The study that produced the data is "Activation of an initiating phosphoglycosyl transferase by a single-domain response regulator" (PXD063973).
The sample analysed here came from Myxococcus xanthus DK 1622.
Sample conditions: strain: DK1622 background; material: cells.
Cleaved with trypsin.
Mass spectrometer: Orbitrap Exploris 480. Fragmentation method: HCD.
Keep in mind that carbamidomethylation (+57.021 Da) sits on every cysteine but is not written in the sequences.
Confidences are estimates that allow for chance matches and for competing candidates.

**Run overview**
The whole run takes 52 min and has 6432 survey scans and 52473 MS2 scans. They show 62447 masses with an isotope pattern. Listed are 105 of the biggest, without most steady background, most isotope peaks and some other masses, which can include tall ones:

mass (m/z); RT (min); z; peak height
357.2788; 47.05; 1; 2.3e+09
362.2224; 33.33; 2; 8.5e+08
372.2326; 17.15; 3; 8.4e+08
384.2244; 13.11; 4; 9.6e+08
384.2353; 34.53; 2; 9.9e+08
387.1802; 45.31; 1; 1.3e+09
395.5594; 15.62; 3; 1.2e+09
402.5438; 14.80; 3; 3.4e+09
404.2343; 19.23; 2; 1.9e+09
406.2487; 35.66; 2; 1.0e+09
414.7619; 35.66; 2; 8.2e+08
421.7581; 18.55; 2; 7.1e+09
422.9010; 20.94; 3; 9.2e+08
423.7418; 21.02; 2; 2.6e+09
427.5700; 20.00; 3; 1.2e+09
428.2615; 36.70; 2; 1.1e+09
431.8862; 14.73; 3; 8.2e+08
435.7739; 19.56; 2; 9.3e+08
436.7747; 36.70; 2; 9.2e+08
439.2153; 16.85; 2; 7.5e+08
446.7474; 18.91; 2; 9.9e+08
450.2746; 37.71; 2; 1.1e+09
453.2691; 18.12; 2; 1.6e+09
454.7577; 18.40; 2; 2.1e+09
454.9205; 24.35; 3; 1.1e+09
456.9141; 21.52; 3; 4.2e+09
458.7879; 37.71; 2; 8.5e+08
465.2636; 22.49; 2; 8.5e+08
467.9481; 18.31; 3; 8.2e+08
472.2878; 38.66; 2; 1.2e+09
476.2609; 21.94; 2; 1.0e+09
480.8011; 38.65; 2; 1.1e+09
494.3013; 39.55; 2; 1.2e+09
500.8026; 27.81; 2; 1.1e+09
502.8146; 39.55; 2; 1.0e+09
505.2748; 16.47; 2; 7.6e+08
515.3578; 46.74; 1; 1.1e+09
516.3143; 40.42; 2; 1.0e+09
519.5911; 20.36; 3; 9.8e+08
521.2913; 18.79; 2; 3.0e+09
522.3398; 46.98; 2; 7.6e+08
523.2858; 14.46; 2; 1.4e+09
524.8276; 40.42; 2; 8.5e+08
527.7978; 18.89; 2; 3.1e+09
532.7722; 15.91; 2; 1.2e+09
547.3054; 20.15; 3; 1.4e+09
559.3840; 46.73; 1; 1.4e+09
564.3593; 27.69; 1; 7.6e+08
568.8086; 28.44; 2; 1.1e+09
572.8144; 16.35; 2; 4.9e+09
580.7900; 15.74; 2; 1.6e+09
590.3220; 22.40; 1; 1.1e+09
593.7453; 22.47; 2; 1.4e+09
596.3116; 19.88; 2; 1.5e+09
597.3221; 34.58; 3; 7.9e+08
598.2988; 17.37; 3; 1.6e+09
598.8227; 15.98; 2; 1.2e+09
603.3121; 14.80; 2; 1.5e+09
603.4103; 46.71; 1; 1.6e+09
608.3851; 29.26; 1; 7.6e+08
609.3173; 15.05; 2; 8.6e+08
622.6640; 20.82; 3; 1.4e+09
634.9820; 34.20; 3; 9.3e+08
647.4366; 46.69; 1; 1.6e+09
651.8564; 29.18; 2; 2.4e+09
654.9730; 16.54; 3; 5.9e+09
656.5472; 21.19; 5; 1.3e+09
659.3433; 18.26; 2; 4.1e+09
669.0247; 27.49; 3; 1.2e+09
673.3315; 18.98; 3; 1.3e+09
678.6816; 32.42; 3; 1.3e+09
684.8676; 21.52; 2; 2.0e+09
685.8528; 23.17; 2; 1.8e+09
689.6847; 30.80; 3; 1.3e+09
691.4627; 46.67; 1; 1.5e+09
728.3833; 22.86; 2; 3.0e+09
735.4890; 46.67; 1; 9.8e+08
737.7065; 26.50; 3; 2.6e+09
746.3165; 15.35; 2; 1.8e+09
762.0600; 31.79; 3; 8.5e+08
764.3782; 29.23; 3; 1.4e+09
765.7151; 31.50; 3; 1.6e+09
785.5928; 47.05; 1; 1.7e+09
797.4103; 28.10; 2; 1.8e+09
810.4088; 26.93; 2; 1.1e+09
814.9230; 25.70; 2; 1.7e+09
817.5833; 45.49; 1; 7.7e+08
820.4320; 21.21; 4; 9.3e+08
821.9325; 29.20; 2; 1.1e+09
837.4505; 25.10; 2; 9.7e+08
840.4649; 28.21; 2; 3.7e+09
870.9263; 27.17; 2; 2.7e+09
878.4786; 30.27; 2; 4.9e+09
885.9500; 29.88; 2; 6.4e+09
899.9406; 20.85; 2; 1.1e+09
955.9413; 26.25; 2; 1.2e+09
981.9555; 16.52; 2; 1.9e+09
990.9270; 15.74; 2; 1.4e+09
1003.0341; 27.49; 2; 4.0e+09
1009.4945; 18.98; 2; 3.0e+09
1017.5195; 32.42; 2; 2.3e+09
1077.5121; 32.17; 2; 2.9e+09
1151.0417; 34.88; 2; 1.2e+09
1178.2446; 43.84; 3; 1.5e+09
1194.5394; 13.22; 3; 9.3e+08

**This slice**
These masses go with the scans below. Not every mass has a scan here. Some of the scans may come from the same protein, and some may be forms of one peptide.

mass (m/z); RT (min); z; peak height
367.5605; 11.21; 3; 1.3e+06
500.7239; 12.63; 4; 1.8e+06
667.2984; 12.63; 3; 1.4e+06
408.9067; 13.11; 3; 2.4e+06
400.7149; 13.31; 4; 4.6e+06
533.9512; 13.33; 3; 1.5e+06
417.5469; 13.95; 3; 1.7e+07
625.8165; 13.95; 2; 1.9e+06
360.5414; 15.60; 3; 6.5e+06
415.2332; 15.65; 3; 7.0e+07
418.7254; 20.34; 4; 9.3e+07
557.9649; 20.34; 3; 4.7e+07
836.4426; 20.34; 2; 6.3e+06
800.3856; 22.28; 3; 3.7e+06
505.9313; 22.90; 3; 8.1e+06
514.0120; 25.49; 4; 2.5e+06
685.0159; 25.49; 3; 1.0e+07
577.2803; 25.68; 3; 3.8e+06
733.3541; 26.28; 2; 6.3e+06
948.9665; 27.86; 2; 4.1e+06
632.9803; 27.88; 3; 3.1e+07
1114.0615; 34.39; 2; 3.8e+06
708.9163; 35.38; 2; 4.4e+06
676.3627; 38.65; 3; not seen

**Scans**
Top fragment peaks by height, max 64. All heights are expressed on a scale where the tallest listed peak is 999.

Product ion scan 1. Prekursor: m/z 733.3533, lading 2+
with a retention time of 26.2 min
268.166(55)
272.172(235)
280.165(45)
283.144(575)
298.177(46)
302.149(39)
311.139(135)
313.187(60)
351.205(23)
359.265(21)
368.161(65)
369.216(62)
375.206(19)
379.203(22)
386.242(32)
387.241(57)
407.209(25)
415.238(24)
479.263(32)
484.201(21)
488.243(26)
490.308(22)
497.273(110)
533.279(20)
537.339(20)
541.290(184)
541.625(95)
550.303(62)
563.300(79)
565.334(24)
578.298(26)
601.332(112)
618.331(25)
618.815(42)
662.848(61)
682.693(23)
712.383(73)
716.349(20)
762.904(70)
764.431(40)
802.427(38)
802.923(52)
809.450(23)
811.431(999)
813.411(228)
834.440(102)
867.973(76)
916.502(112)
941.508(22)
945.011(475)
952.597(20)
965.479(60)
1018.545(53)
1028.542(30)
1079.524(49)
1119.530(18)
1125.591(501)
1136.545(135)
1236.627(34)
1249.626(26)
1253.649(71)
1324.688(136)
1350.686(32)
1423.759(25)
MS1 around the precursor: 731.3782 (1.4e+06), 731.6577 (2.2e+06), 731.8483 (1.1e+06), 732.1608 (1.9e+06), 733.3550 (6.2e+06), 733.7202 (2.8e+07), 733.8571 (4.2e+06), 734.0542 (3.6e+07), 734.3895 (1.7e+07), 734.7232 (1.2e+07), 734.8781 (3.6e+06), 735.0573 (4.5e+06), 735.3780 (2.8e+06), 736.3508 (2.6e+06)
Marked peaks:
359.265 → y3 +LVK
490.308 → y4 +M
834.440 → y7 +TNE
965.479 → y8 +M
1079.524 → y9 +N
1136.545 → y10 +G
1249.626 → y11 +L
484.201 → b5-NH3
Assignment: TDLGNMTNEMLVK
Match confidence: 0.90
Other contenders: n/a

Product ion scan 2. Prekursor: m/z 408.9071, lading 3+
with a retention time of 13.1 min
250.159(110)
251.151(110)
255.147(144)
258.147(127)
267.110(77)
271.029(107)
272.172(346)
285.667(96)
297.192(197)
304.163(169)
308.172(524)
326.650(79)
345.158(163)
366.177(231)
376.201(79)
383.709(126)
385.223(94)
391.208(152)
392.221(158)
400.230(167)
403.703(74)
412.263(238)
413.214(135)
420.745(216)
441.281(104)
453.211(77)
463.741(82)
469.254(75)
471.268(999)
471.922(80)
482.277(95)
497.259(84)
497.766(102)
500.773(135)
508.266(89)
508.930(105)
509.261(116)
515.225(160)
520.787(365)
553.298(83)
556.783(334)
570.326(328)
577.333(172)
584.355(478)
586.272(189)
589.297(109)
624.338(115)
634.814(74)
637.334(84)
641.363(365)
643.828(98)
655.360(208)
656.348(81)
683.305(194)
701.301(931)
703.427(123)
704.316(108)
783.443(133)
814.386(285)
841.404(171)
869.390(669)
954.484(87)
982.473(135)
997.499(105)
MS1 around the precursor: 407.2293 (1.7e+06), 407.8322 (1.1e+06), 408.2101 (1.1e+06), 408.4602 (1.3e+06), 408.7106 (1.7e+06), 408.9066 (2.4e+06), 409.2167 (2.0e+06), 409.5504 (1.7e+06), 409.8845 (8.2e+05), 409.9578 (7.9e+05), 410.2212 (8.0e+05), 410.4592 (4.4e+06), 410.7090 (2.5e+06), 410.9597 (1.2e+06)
Marked peaks:
272.172 → y2 +PR
400.230 → y3 +Q
471.268 → y4 +A
584.355 → y5 +I
441.281 → b4
570.326 → b5 +E
285.667 → b5(2+)
641.363 → b6 +A
255.147 → y2-NH3
553.298 → b5-NH3
624.338 → b6-NH3
Assignment: KAIQEAIAQPR
Match confidence: 0.99
Other contenders: n/a

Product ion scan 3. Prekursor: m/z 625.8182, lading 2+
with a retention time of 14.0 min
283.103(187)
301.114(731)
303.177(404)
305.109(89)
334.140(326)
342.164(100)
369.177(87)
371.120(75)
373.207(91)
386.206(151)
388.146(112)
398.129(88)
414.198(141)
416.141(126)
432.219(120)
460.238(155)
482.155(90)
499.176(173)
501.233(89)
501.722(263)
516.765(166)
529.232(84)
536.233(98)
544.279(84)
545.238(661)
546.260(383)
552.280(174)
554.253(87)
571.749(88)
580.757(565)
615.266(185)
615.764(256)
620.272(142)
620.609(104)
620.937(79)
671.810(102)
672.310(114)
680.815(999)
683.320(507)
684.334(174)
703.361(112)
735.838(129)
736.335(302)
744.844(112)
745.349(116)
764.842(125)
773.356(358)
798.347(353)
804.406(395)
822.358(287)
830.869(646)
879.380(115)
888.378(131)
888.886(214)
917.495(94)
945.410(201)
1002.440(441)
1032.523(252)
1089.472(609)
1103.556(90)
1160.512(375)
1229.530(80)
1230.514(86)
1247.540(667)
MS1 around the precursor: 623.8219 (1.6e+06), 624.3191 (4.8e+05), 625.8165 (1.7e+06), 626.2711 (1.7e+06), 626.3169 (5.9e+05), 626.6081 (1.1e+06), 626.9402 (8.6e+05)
Marked peaks:
373.207 → y3 +PEK
460.238 → y4 +S
703.361 → y6 +KD
804.406 → y7 +T
917.495 → y8 +I
1032.523 → y9 +D
516.765 → y9(2+)
1103.556 → y10 +A
552.280 → y10(2+)
334.140 → b3 +FAD
Assignment: FADITKDSPEK
Match confidence: 0.90
Other contenders: n/a

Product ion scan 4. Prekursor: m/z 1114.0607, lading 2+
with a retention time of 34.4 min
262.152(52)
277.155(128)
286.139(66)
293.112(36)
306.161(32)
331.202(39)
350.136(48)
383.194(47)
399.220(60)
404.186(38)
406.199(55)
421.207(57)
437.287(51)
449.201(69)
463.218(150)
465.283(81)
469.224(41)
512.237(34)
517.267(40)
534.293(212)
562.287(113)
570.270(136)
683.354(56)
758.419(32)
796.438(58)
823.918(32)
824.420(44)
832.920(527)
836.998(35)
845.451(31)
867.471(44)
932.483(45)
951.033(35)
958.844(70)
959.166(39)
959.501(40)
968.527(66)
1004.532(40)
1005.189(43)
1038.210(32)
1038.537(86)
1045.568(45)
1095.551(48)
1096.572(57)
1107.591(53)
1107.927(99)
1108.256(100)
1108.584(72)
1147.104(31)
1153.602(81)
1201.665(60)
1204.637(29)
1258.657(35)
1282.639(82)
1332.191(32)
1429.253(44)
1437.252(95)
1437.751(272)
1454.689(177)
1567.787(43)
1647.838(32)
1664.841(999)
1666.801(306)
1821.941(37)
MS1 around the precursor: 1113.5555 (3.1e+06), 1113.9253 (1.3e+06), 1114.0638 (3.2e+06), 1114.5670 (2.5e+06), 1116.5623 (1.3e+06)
Marked peaks:
306.161 → y2 +MR
469.224 → y3 +Y
570.270 → y4 +T
683.354 → y5 +I
796.438 → y6 +L
867.471 → y7 +A
968.527 → y8 +T
1096.572 → y9 +Q
1153.602 → y10 +G
1282.639 → y11 +E
1454.689 → y13 +GD
1567.787 → y14 +L
1664.841 → y15 +P
832.920 → y15(2+)
277.155 → b2 +LY
406.199 → b3 +E
463.218 → b4 +G
562.287 → b5 +V
823.918 → y15-H2O(2+)
824.420 → y15-NH3(2+)
534.293 → a5
286.139 → internal EGV
293.112 → internal YE
350.136 → internal YEG
383.194 → internal EGVP
449.201 → internal YEGV
512.237 → internal PLGDE
Assignment: LYEGVPLGDEGQTALITYMR with an M+1 precursor
Match confidence: 0.99
Other contenders: n/a

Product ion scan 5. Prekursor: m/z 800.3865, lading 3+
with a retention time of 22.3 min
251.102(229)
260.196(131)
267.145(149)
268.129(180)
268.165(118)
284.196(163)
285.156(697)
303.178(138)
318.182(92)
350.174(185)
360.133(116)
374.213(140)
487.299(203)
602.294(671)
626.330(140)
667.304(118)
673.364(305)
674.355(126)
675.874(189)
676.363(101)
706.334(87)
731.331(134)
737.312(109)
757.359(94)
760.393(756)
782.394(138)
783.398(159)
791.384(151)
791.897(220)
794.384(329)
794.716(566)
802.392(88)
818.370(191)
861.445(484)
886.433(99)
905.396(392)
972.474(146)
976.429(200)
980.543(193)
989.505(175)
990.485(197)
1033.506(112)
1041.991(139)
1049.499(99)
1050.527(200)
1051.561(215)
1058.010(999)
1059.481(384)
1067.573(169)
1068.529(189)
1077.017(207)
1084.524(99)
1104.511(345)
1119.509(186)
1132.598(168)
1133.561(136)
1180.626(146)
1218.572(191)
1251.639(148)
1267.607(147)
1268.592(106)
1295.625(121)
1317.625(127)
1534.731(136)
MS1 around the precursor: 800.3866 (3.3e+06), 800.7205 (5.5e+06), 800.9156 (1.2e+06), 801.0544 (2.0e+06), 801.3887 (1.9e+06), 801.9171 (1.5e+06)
Marked peaks:
303.178 → y3 +AGR
374.213 → y4 +A
487.299 → y5 +I
673.364 → y7 +AD
760.393 → y8 +S
861.445 → y9 +T
989.505 → y10 +Q
1104.511 → y11 +D
1267.607 → y12 +Y
1534.731 → y15 +PAV
1077.017 → y20(2+)
318.182 → b3 +FVA
737.312 → b6 +CQM
1033.506 → b9 +KPA
1295.625 → b11 +VY
1084.524 → b20(2+)
972.474 → y10-NH3
794.384 → precursor-H2O(3+)
794.716 → precursor-NH3(3+)
268.165 → internal PAV
360.133 → internal ACQ
Assignment: FVACQMKPAVYDQTSADIAAGR
Match confidence: 0.99
Other contenders: n/a

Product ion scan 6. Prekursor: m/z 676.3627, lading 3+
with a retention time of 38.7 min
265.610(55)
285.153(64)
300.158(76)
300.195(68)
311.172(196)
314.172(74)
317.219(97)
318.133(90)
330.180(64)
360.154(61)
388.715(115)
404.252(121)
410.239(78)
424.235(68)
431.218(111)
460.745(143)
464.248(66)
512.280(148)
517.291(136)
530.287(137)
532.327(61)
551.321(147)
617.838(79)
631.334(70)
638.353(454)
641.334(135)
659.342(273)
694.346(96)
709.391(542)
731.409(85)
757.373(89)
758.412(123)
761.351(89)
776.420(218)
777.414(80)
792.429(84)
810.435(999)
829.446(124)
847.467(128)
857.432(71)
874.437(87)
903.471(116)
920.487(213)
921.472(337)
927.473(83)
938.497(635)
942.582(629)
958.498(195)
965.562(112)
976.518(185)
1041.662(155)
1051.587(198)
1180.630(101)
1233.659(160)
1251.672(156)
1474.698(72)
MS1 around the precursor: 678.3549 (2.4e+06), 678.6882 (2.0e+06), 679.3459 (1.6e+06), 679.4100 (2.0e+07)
Marked peaks:
317.219 → y3 +VAK
404.252 → y4 +S
551.321 → y5 +F
638.353 → y6 +S
709.391 → y7 +A
810.435 → y8 +T
938.497 → y9 +Q
1051.587 → y10 +L
1180.630 → y11 +E
1251.672 → y12 +A
776.420 → b7
847.467 → b8 +A
300.195 → y3-NH3
311.172 → y6-NH3(2+)
792.429 → y8-H2O
920.487 → y9-H2O
921.472 → y9-NH3
460.745 → y9-H2O(2+)
517.291 → y10-H2O(2+)
1233.659 → y12-H2O
330.180 → b3-H2O
659.342 → b6-H2O
758.412 → b7-H2O
829.446 → b8-H2O
958.498 → b9-H2O
300.158 → internal VAE
314.172 → internal AEL
318.133 → internal TES
431.218 → internal TESL
Assignment: VFTESLVAELQTASFSVAK
Match confidence: 0.99
Other contenders: n/a

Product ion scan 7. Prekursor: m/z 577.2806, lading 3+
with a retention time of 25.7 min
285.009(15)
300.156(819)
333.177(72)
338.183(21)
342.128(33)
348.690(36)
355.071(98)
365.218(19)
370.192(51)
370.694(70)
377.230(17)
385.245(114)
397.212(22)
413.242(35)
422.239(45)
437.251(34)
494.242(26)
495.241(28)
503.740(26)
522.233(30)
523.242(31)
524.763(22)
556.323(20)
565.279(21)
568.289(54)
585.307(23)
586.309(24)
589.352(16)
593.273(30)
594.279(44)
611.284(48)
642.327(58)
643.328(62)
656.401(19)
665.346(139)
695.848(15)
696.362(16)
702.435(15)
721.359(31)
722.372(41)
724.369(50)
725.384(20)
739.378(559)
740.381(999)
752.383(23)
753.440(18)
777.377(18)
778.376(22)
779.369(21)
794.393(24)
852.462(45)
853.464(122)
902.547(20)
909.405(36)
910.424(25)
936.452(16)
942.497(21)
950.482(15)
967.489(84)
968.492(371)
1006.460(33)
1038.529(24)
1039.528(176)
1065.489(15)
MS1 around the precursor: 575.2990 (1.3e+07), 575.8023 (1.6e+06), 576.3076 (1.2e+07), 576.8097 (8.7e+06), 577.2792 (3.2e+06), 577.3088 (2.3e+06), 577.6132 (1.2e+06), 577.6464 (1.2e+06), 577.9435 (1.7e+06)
Marked peaks:
338.183 → y2 +YR
437.251 → y3 +V
568.289 → y4 +M
665.346 → y5 +P
333.177 → y5(2+)
794.393 → y6 +E
909.405 → y7 +D
1006.460 → y8 +P
503.740 → y8(2+)
611.284 → b5
724.369 → b6 +L
936.452 → b8 +PD
1065.489 → b9 +E
778.376 → b13(2+)
593.273 → b5-H2O
Assignment: YGKDFLPDEPMVYR
Match confidence: 0.90
Other contenders: n/a

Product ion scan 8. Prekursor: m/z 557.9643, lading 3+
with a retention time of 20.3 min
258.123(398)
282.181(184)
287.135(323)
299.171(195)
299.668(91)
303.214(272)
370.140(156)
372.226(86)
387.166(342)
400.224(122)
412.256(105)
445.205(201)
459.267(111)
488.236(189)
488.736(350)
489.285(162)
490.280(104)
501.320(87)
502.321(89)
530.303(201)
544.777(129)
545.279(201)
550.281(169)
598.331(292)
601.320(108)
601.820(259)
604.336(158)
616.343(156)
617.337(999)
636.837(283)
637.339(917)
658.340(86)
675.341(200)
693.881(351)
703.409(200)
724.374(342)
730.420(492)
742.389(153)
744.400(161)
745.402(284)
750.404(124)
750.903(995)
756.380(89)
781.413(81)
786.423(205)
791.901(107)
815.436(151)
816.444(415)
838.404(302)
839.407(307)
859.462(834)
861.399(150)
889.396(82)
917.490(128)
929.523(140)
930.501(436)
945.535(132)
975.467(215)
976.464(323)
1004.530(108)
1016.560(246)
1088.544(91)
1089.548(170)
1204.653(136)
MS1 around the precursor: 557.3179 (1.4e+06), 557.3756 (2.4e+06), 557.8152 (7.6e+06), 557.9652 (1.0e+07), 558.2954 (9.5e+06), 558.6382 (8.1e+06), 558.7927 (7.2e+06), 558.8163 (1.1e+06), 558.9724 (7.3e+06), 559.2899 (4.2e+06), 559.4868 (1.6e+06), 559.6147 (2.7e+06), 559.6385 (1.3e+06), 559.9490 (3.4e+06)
Marked peaks:
303.214 → y2 +KR
675.341 → y6
838.404 → y7 +Y
975.467 → y8 +H
488.236 → y8(2+)
1088.544 → y9 +L
544.777 → y9(2+)
601.320 → y10(2+) +L
636.837 → y11(2+) +A
750.404 → y13(2+) +NI
287.135 → b3 +TAN
839.407 → y7 iso1
Assignment: TANIALLHYADGEKR
Match confidence: 0.99
Other contenders: n/a
Probably co-isolated: WAEISAQVGR/2 at m/z 558.79, with b2 258.123, b3 387.166, y4 459.267, y5 530.303, y6 617.337, y7 730.420, y8 859.462, y9 930.501

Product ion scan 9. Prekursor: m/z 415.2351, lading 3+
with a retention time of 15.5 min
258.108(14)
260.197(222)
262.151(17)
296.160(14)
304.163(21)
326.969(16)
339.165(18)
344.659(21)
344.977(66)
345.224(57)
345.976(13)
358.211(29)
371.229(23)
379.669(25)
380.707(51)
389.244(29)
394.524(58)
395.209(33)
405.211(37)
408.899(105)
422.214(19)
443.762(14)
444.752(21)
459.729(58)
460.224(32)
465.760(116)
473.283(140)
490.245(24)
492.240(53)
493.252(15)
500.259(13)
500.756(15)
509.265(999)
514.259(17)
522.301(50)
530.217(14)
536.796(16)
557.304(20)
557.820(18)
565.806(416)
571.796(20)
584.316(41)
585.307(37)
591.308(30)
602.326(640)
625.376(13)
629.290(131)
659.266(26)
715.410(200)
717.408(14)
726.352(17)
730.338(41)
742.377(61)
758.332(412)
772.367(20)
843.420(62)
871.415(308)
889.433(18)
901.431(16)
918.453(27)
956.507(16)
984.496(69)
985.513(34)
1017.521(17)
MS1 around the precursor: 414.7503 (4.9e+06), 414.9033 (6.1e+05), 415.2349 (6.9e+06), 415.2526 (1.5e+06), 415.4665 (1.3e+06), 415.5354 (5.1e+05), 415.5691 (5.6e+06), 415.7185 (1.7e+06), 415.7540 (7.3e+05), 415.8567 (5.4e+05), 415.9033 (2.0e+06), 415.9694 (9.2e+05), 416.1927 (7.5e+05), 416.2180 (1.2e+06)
Marked peaks:
260.197 → y2 +IK
389.244 → y3 +E
395.209 → y6(2+) +RED
918.453 → y7 +E
459.729 → y7(2+)
1017.521 → y8 +V
509.265 → y8(2+)
565.806 → y9(2+) +I
984.496 → b8
371.229 → y3-H2O
901.431 → y7-NH3
500.259 → y8-H2O(2+)
500.756 → y8-NH3(2+)
956.507 → a8
514.259 → internal VERE
530.217 → internal ERED
Assignment: LIVEREDEIK
Match confidence: 0.99
Other contenders: n/a

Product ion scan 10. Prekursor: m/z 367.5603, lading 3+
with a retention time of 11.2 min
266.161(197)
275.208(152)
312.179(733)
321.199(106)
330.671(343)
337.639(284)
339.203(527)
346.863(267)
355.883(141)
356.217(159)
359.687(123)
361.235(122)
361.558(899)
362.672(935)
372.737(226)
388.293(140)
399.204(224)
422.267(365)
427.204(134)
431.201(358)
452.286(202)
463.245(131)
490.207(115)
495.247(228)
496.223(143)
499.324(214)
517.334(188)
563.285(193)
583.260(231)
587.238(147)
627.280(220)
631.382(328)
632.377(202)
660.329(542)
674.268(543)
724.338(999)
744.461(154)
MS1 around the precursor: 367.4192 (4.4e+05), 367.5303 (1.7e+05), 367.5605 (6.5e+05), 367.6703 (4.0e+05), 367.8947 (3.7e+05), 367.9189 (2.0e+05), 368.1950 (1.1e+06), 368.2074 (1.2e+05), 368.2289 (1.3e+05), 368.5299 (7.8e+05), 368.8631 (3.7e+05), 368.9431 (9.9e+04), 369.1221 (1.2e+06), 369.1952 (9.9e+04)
Marked peaks:
275.208 → y2 +KK
388.293 → y3 +L
517.334 → y4 +E
631.382 → y5 +N
744.461 → y6 +L
372.737 → y6(2+)
422.267 → y7(2+) +V
499.324 → y4-H2O
339.203 → b3-H2O
452.286 → b4-H2O
361.558 → precursor-H2O(3+)
Assignment: EKVLNELKK
Match confidence: 0.99
Other contenders: n/a

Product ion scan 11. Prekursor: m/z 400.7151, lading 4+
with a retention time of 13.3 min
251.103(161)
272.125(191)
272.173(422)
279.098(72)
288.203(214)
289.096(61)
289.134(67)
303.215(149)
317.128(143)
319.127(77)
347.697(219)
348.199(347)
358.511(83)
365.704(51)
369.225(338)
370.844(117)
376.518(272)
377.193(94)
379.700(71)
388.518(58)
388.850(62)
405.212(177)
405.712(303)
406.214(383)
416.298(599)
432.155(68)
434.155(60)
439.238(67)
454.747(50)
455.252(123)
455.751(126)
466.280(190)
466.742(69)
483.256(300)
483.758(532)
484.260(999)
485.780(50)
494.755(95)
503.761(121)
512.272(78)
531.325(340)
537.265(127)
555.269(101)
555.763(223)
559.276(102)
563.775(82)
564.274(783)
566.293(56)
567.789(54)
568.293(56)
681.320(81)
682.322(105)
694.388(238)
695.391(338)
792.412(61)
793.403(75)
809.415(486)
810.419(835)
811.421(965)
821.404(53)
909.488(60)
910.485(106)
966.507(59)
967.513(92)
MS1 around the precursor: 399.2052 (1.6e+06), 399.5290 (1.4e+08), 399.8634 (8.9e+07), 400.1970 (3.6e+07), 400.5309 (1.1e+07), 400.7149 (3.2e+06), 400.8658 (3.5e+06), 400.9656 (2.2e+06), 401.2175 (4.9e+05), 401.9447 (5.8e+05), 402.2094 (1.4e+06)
Marked peaks:
272.173 → y2 +PR
369.225 → y3 +P
466.280 → y4 +P
695.391 → y6 +TQ
348.199 → y6(2+)
379.700 → b6(2+)
503.761 → b8(2+) +FT
567.789 → b9(2+) +Q
494.755 → b8-H2O(2+)
559.276 → b9-NH3(2+)
568.293 → b9(2+) iso1
Assignment: LLHEQHFTQPPPR
Match confidence: 0.99
Other contenders: n/a
Probably co-isolated: ACGVDYDIRK/3 at m/z 399.53, with b3 289.096, y2 303.215, y3 416.298, y4 531.325, y5 694.388, y6 809.415

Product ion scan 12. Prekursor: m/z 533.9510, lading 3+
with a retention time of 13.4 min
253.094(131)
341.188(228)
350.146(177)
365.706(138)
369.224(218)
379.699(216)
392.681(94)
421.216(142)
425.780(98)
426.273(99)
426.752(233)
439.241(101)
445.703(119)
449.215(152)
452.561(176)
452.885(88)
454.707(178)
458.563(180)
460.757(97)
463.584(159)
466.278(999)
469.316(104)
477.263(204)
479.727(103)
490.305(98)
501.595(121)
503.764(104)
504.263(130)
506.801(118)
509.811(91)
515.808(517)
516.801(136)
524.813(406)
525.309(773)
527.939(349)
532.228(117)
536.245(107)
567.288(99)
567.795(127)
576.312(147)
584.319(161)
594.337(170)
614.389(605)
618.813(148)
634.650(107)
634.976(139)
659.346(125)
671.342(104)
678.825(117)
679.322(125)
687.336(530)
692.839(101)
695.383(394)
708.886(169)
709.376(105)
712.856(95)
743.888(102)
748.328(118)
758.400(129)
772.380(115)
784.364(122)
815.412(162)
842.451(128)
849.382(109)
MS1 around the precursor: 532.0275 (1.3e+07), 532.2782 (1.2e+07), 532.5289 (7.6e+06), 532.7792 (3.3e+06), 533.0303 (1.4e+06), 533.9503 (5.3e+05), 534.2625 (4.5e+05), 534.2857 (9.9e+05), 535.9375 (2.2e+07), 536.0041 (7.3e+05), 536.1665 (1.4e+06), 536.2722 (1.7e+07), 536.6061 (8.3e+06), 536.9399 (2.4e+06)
The same neutral mass as scan 11, at another charge and at about the same time. The peaks in common include scan 11's b6(2+), b8(2+), b9(2+), y3, y4 and y6.
Marked peaks:
369.224 → y3 +PPR
466.278 → y4 +P
594.337 → y5 +Q
695.383 → y6 +T
842.451 → y7 +F
618.813 → y10(2+) +EQH
687.336 → y11(2+) +H
458.563 → y11(3+)
743.888 → y12(2+) +L
758.400 → b6
379.699 → b6(2+)
503.764 → b8(2+) +FT
567.795 → b9(2+) +Q
678.825 → y11-NH3(2+)
527.939 → precursor-H2O(3+)
532.228 → internal HEQH
504.263 → b8(2+) iso1
679.322 → y11-NH3(2+) iso1
Assignment: LLHEQHFTQPPPR
Match confidence: 0.99
Other contenders: n/a

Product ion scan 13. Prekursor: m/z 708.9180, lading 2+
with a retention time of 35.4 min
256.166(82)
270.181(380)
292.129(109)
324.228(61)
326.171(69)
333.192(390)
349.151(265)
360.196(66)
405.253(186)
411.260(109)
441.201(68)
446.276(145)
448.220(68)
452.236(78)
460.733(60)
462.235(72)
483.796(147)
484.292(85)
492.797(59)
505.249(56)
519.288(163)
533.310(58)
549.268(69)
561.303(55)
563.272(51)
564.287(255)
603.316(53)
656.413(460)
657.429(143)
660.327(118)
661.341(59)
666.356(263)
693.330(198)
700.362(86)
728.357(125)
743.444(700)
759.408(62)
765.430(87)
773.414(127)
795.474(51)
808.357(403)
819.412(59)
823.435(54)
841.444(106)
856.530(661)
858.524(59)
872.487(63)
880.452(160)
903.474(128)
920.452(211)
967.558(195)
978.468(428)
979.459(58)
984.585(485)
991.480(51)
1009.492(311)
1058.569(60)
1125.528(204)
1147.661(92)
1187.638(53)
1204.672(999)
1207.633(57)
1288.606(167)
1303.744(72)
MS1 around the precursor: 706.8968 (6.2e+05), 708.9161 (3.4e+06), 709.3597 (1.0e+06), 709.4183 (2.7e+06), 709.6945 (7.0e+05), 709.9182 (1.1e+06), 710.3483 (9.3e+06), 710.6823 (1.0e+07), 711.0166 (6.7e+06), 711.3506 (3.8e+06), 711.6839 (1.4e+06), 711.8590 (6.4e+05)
Marked peaks:
333.192 → y2 +WK
446.276 → y3 +L
656.413 → y5 +PL
743.444 → y6 +S
856.530 → y7 +I
984.585 → y8 +Q
492.797 → y8(2+)
1147.661 → y9 +Y
1204.672 → y10 +G
1303.744 → y11 +V
270.181 → b3 +LVG
561.303 → b5 +YQ
967.558 → y8-NH3
483.796 → y8-H2O(2+)
1187.638 → y10-NH3
841.444 → b8-NH3
533.310 → a5
292.129 → internal YQ
324.228 → internal PLL
349.151 → internal GYQ
411.260 → internal ISPL
448.220 → internal VGYQ
462.235 → internal GYQI
Assignment: LVGYQISPLLWK
Match confidence: 0.99
Other contenders: n/a

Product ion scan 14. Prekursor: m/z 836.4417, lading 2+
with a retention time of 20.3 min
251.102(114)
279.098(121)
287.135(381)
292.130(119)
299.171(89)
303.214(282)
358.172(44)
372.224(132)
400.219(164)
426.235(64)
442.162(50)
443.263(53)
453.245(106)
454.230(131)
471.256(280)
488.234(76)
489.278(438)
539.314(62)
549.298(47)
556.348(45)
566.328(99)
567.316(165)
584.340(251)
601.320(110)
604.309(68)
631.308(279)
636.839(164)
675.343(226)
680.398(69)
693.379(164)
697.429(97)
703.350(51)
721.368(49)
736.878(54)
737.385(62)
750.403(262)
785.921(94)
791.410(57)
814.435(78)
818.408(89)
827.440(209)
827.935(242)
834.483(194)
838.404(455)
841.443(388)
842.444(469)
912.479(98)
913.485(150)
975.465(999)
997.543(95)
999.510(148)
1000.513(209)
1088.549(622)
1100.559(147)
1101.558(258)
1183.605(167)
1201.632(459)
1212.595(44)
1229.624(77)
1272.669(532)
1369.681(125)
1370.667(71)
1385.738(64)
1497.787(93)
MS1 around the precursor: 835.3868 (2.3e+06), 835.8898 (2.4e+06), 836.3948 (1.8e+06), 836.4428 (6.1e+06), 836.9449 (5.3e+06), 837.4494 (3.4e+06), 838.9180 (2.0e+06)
Same neutral mass as scan 8, at another charge and at about the same time. The peaks in common include scan 8's y6, y7, y8, y8(2+), y9, y10(2+), y11(2+) and y13(2+).
Marked peaks:
303.214 → y2 +KR
489.278 → y4 +GE
604.309 → y5 +D
675.343 → y6 +A
838.404 → y7 +Y
975.465 → y8 +H
488.234 → y8(2+)
1088.549 → y9 +L
1201.632 → y10 +L
601.320 → y10(2+)
1272.669 → y11 +A
636.839 → y11(2+)
693.379 → y12(2+) +I
750.403 → y13(2+) +N
785.921 → y14(2+) +A
287.135 → b3 +TAN
400.219 → b4 +I
471.256 → b5 +A
584.340 → b6 +L
697.429 → b7 +L
834.483 → b8 +H
997.543 → b9 +Y
1183.605 → b11 +AD
1369.681 → b13 +GE
453.245 → b5-H2O
454.230 → b5-NH3
566.328 → b6-H2O
567.316 → b6-NH3
680.398 → b7-NH3
372.224 → a4
443.263 → a5
556.348 → a6
827.440 → precursor-H2O(2+)
827.935 → precursor-NH3(2+)
299.171 → internal ANI
Assignment: TANIALLHYADGEKR
Match confidence: 0.99
Other contenders: n/a

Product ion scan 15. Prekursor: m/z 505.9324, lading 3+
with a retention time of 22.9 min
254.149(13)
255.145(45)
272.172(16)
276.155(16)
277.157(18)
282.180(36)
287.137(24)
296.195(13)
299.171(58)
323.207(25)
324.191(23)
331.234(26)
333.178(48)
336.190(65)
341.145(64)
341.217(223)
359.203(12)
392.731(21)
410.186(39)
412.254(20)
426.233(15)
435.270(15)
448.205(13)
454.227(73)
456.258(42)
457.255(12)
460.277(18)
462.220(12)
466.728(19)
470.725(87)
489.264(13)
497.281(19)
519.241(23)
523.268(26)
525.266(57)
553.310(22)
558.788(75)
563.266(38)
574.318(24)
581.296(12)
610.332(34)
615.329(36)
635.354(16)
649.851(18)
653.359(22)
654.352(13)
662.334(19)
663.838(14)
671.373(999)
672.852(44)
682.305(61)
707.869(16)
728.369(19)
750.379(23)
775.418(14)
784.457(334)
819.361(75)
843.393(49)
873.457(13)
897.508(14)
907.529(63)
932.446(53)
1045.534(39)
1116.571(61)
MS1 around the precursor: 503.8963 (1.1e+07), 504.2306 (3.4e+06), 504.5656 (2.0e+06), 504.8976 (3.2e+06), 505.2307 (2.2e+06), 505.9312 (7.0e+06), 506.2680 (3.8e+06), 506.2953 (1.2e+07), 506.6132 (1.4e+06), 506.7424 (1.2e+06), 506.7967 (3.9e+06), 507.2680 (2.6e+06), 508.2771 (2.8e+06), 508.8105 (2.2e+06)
Against scan 14, the neutral mass is about 156.09 Da lighter. The peaks in common include scan 14's b3. Shifted by that mass: scan 14's y4 to 333.178 (y3 here), y5 to 448.205 (y4 here), y6 to 519.241 (y5 here), y7 to 682.305 (y6 here), y8 to 819.361 (y7 here).
Marked peaks:
276.155 → y2 +EK
333.178 → y3 +G
448.205 → y4 +D
519.241 → y5 +A
682.305 → y6 +Y
819.361 → y7 +H
410.186 → y7(2+)
932.446 → y8 +L
466.728 → y8(2+)
1045.534 → y9 +L
523.268 → y9(2+)
1116.571 → y10 +A
558.788 → y10(2+)
615.329 → y11(2+) +I
707.869 → y13(2+) +AN
287.137 → b3 +TAN
663.838 → y12-NH3(2+)
454.227 → b5-NH3
299.171 → internal ANI
412.254 → internal NIAL
435.270 → internal ALLH
Assignment: TANIALLHYADGEK
Match confidence: 0.99
Other contenders: n/a
Probably co-isolated: NLIPNELAK/2 at m/z 506.30, with y3 331.234, b3 341.217, y4 460.277, y5 574.318, y6 671.373, y7 784.457

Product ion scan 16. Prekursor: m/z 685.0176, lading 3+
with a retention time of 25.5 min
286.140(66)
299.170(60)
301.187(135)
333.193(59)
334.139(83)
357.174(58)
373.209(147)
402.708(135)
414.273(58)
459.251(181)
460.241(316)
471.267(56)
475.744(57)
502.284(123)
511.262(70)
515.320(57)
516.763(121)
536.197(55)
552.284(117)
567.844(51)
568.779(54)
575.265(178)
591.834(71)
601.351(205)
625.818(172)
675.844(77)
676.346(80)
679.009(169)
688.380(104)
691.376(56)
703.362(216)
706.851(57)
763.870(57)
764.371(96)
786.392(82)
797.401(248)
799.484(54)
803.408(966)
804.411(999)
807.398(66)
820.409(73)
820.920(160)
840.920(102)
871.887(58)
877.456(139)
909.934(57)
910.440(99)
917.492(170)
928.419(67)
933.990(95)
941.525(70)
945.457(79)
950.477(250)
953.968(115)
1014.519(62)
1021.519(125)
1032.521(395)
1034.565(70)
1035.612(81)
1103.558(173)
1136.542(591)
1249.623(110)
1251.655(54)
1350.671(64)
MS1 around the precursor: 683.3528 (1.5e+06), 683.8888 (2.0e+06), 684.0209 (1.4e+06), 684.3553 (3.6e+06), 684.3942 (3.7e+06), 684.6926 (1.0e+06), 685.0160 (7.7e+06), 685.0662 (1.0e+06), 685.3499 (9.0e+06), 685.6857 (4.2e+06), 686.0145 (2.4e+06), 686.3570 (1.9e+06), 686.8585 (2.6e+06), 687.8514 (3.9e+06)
Relative to scan 3, the neutral mass is about 802.41 Da heavier. The peaks in common include that scan's y4, y6, y7, y8, y9, y9(2+), y10 and y10(2+). Shifted by that mass: that scan's b3 to 1136.542 (b10 here).
Marked peaks:
373.209 → y3 +PEK
460.241 → y4 +S
575.265 → y5 +D
703.362 → y6 +K
804.411 → y7 +T
402.708 → y7(2+)
917.492 → y8 +I
459.251 → y8(2+)
1032.521 → y9 +D
516.763 → y9(2+)
1103.558 → y10 +A
552.284 → y10(2+)
625.818 → y11(2+) +F
502.284 → b4
601.351 → b5 +V
688.380 → b6 +S
803.408 → b7 +D
950.477 → b8 +F
475.744 → b8(2+)
1021.519 → b9 +A
511.262 → b9(2+)
1136.542 → b10 +D
568.779 → b10(2+)
1249.623 → b11 +I
1350.671 → b12 +T
675.844 → b12(2+)
797.401 → b14(2+) +KD
840.920 → b15(2+) +S
953.968 → b17(2+) +PE
1014.519 → y9-H2O
786.392 → b7-NH3
945.457 → b17-NH3(2+)
679.009 → precursor-H2O(3+)
334.139 → internal DFA
676.346 → b12(2+) iso1
Assignment: RLMTVSDFADITKDSPEK
Match confidence: 0.90
Other contenders: n/a

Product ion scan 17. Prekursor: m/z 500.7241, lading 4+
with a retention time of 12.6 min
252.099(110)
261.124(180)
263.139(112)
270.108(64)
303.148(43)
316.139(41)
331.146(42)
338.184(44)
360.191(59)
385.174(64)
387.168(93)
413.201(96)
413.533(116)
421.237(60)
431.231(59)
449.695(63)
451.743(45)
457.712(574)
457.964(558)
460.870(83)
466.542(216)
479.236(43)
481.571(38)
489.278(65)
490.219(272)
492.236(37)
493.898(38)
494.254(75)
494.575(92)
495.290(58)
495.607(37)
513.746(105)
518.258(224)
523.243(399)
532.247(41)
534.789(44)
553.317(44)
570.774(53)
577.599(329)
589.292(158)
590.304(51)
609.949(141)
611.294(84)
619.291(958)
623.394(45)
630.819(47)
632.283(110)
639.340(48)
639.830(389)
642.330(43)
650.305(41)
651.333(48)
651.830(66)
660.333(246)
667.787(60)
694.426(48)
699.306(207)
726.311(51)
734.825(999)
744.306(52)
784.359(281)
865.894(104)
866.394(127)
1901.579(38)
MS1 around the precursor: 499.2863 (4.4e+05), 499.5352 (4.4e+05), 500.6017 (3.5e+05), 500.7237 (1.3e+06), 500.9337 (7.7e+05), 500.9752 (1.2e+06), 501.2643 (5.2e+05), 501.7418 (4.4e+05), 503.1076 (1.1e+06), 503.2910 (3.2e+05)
Marked peaks:
385.174 → y5(2+)
449.695 → y6(2+) +E
513.746 → y7(2+) +K
570.774 → y8(2+) +N
619.291 → y9(2+) +P
413.201 → y9(3+)
699.306 → y10(2+) +C
466.542 → y10(3+)
734.825 → y11(2+) +A
490.219 → y11(3+)
784.359 → y12(2+) +V
523.243 → y12(3+)
865.894 → y13(2+) +Y
577.599 → y13(3+)
609.949 → y14(3+) +P
457.712 → y14(4+)
270.108 → b3 +DGP
532.247 → b5 +YV
726.311 → y11-NH3(2+)
252.099 → b3-H2O
261.124 → internal PY
263.139 → internal YV
331.146 → internal VAC
360.191 → internal PYV
431.231 → internal PYVA
413.533 → y9(3+) iso1
457.964 → y14(4+) iso1
866.394 → y13(2+) iso1
Assignment: DGPYVACPNKECDYRR
Match confidence: 0.99
Other contenders: n/a
Probably co-isolated: AKPAAIAAM[Oxidation]AAGEQGK/3 at m/z 500.93, with y5 518.258, y6 589.292, y7 660.333, b8 694.426

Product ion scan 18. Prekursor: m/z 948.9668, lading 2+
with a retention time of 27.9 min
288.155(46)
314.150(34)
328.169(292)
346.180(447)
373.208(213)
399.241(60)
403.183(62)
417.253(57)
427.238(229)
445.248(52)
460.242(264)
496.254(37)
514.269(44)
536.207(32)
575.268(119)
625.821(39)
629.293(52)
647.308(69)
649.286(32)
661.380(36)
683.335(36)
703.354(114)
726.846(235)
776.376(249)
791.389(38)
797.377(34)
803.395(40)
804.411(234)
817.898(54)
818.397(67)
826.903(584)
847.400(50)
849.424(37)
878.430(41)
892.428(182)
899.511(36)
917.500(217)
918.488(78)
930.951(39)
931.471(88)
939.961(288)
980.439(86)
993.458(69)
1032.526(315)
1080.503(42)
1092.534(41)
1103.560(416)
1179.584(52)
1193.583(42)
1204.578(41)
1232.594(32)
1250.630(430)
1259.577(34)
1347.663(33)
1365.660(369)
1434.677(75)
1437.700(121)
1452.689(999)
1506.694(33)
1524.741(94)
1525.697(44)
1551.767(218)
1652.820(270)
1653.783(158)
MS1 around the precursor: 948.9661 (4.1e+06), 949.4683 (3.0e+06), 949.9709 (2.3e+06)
Compared with scan 16, this peptide measures about 156.11 Da lighter. Shared peaks include scan 16's y4, y5, y6, y7, y8, y9, y10 and y11(2+). Moved by the same mass: that scan's b4 to 346.180 (b3 here), b5 to 445.248 (b4 here), b7 to 647.308 (b6 here), b10 to 980.439 (b9 here).
Marked peaks:
373.208 → y3 +PEK
460.242 → y4 +S
575.268 → y5 +D
703.354 → y6 +K
804.411 → y7 +T
917.500 → y8 +I
1032.526 → y9 +D
1103.560 → y10 +A
1250.630 → y11 +F
625.821 → y11(2+)
1365.660 → y12 +D
683.335 → y12(2+)
1452.689 → y13 +S
726.846 → y13(2+)
1551.767 → y14 +V
776.376 → y14(2+)
1652.820 → y15 +T
826.903 → y15(2+)
892.428 → y16(2+) +M
346.180 → b3 +LMT
445.248 → b4 +V
647.308 → b6 +SD
980.439 → b9 +FAD
1437.700 → b13
1524.741 → b14 +S
1347.663 → y12-H2O
1434.677 → y13-H2O
817.898 → y15-H2O(2+)
818.397 → y15-NH3(2+)
328.169 → b3-H2O
427.238 → b4-H2O
514.269 → b5-H2O
629.293 → b6-H2O
847.400 → b8-H2O
417.253 → a4
939.961 → precursor-H2O(2+)
288.155 → internal TVS
403.183 → internal TVSD
Assignment: LMTVSDFADITKDSPEK
Match confidence: 0.99
Other contenders: n/a

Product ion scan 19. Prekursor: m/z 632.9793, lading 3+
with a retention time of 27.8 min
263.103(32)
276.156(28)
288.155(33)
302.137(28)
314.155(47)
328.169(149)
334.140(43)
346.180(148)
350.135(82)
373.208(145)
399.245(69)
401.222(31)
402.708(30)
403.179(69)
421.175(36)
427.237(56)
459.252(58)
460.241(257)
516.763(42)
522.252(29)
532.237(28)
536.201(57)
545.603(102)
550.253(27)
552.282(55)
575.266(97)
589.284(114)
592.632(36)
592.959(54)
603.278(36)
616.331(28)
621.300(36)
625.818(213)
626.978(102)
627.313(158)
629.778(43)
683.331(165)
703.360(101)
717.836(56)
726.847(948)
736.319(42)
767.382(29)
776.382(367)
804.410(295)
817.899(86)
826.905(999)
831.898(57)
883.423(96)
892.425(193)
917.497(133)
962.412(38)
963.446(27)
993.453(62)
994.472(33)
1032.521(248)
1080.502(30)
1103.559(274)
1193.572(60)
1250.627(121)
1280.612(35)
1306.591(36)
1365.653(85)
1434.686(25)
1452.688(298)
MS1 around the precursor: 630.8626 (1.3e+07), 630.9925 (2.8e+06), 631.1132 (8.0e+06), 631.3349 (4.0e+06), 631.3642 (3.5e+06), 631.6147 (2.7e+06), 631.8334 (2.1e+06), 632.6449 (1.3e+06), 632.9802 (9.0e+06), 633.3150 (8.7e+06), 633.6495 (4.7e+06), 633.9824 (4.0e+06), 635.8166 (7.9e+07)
Same neutral mass as scan 18, in a different charge state and at about the same time. Recurring here: scan 18's y11(2+), y12, y12(2+), y13, y13(2+), y14(2+), y15(2+) and y16(2+).
Marked peaks:
276.156 → y2 +EK
373.208 → y3 +P
460.241 → y4 +S
575.266 → y5 +D
703.360 → y6 +K
804.410 → y7 +T
402.708 → y7(2+)
917.497 → y8 +I
459.252 → y8(2+)
1032.521 → y9 +D
516.763 → y9(2+)
1103.559 → y10 +A
552.282 → y10(2+)
1250.627 → y11 +F
625.818 → y11(2+)
1365.653 → y12 +D
683.331 → y12(2+)
1452.688 → y13 +S
726.847 → y13(2+)
776.382 → y14(2+) +V
826.905 → y15(2+) +T
892.425 → y16(2+) +M
346.180 → b3 +LMT
1434.686 → y13-H2O
717.836 → y13-H2O(2+)
767.382 → y14-H2O(2+)
817.899 → y15-H2O(2+)
883.423 → y16-H2O(2+)
328.169 → b3-H2O
427.237 → b4-H2O
626.978 → precursor-H2O(3+)
263.103 → internal DF
288.155 → internal TVS
302.137 → internal VSD
334.140 → internal DFA
350.135 → internal SDF
403.179 → internal TVSD
421.175 → internal SDFA
627.313 → precursor-H2O(3+) iso1
Assignment: LMTVSDFADITKDSPEK
Match confidence: 0.99
Other contenders: n/a

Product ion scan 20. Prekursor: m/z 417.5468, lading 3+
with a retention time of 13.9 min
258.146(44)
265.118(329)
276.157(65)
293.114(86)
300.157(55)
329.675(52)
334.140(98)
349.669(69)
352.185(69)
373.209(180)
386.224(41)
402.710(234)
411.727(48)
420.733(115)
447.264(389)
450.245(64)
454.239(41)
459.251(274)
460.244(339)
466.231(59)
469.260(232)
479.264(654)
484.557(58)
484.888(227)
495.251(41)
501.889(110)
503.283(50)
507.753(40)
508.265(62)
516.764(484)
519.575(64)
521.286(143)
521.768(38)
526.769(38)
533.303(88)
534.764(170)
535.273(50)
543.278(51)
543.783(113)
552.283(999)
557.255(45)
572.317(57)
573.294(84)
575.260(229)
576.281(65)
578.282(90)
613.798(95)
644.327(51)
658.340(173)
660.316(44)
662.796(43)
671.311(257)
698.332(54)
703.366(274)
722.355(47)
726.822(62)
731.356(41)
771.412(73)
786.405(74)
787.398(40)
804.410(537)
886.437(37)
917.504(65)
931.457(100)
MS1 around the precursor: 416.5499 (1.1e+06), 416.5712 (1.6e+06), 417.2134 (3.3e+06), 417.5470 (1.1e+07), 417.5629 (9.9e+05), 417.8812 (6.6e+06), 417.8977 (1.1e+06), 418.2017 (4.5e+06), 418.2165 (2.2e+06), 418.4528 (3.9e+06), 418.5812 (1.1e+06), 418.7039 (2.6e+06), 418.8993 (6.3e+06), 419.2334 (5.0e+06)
Same neutral mass as scan 3, in a different charge state and at about the same time. Recurring here: that scan's b3, y3, y4, y6, y7, y8, y9(2+) and y10(2+).
Marked peaks:
276.157 → y2 +EK
373.209 → y3 +P
460.244 → y4 +S
575.260 → y5 +D
703.366 → y6 +K
352.185 → y6(2+)
804.410 → y7 +T
402.710 → y7(2+)
917.504 → y8 +I
459.251 → y8(2+)
516.764 → y9(2+) +D
552.283 → y10(2+) +A
334.140 → b3 +FAD
258.146 → y2-H2O
557.255 → y5-H2O
786.405 → y7-H2O
450.245 → y8-H2O(2+)
507.753 → y9-H2O(2+)
543.278 → y10-H2O(2+)
300.157 → internal ADI
Assignment: FADITKDSPEK
Match confidence: 0.99
Other contenders: n/a

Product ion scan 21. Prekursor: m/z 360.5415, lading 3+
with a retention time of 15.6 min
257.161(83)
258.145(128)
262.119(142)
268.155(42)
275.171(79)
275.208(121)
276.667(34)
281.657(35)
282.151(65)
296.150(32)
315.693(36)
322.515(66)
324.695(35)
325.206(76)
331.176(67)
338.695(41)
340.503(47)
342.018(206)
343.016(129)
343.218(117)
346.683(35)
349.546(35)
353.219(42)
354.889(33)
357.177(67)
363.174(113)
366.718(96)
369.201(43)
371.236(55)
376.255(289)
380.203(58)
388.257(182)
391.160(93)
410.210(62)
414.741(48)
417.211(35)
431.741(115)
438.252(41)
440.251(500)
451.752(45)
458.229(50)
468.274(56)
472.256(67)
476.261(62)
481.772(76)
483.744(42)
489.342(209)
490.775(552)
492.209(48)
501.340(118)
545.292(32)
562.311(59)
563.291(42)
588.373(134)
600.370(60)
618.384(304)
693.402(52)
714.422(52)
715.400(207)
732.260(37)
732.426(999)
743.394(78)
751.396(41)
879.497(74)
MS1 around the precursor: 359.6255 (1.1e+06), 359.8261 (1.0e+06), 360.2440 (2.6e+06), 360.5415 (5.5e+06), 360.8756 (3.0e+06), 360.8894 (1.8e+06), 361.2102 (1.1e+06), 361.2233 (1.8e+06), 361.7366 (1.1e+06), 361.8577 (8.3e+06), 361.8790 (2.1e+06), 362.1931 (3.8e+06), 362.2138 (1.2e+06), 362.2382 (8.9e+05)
Marked peaks:
275.208 → y2 +KK
376.255 → y3 +T
489.342 → y4 +I
618.384 → y5 +E
732.426 → y6 +N
366.718 → y6(2+)
879.497 → y7 +F
440.251 → y7(2+)
490.775 → y8(2+) +T
600.370 → y5-H2O
714.422 → y6-H2O
715.400 → y6-NH3
431.741 → y7-NH3(2+)
481.772 → y8-H2O(2+)
262.119 → internal FN
357.177 → internal NEI
391.160 → internal FNE
458.229 → internal NEIT
492.209 → internal TFNE
Assignment: VTFNEITKK
Match confidence: 0.99
Other contenders: n/a
Probably co-isolated: KHNLSLLQK/3 at m/z 360.89, with y2 275.171, b3 380.203, y3 388.257, y4 501.340, y5 588.373, b6 693.402

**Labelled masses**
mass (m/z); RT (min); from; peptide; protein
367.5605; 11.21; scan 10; EKVLNELKK; topA
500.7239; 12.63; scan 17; DGPYVACPNKECDYRR; topA
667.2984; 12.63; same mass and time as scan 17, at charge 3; DGPYVACPNKECDYRR; topA
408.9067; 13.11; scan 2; KAIQEAIAQPR; topA
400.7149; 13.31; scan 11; LLHEQHFTQPPPR; topA
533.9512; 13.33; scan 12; LLHEQHFTQPPPR; topA
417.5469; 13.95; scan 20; FADITKDSPEK; rplB
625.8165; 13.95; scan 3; FADITKDSPEK; rplB
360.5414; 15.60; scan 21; VTFNEITKK; topA
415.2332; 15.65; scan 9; LIVEREDEIK; topA
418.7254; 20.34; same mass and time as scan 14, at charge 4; TANIALLHYADGEKR; rplB
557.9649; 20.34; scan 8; TANIALLHYADGEKR; rplB
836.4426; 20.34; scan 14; TANIALLHYADGEKR; rplB
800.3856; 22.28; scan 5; FVACQMKPAVYDQTSADIAAGR; topA
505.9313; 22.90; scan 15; TANIALLHYADGEK; rplB
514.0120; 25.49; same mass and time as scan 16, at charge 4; RLMTVSDFADITKDSPEK; rplB
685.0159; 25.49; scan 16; RLMTVSDFADITKDSPEK; rplB
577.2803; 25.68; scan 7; YGKDFLPDEPMVYR; topA
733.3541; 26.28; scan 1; TDLGNMTNEMLVK; topA
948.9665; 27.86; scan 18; LMTVSDFADITKDSPEK; rplB
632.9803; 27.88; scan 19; LMTVSDFADITKDSPEK; rplB
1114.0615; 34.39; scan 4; LYEGVPLGDEGQTALITYMR with an M+1 precursor; topA
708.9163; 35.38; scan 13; LVGYQISPLLWK; topA
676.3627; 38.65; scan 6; VFTESLVAELQTASFSVAK; topA

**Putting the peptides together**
- Scans 1, 2, 4, 5, 6, 7, 9, 10, 11, 12, 13, 17 and 21: 12 peptides of DNA topoisomerase 1 (topA, Q1D812). These scans cover residues 522-530, 567-585, 604-615, 633-642, 683-701, 742-761, 783-796, 843-864, 929-941, 985-997 and 1208-1223 of its 1242 residues.
- Scans 3, 8, 14, 15, 16, 18, 19 and 20: 5 peptides of Large ribosomal subunit protein uL2 (rplB, Q1D772). These scans cover residues 14-31 and 89-103 of its 281 residues.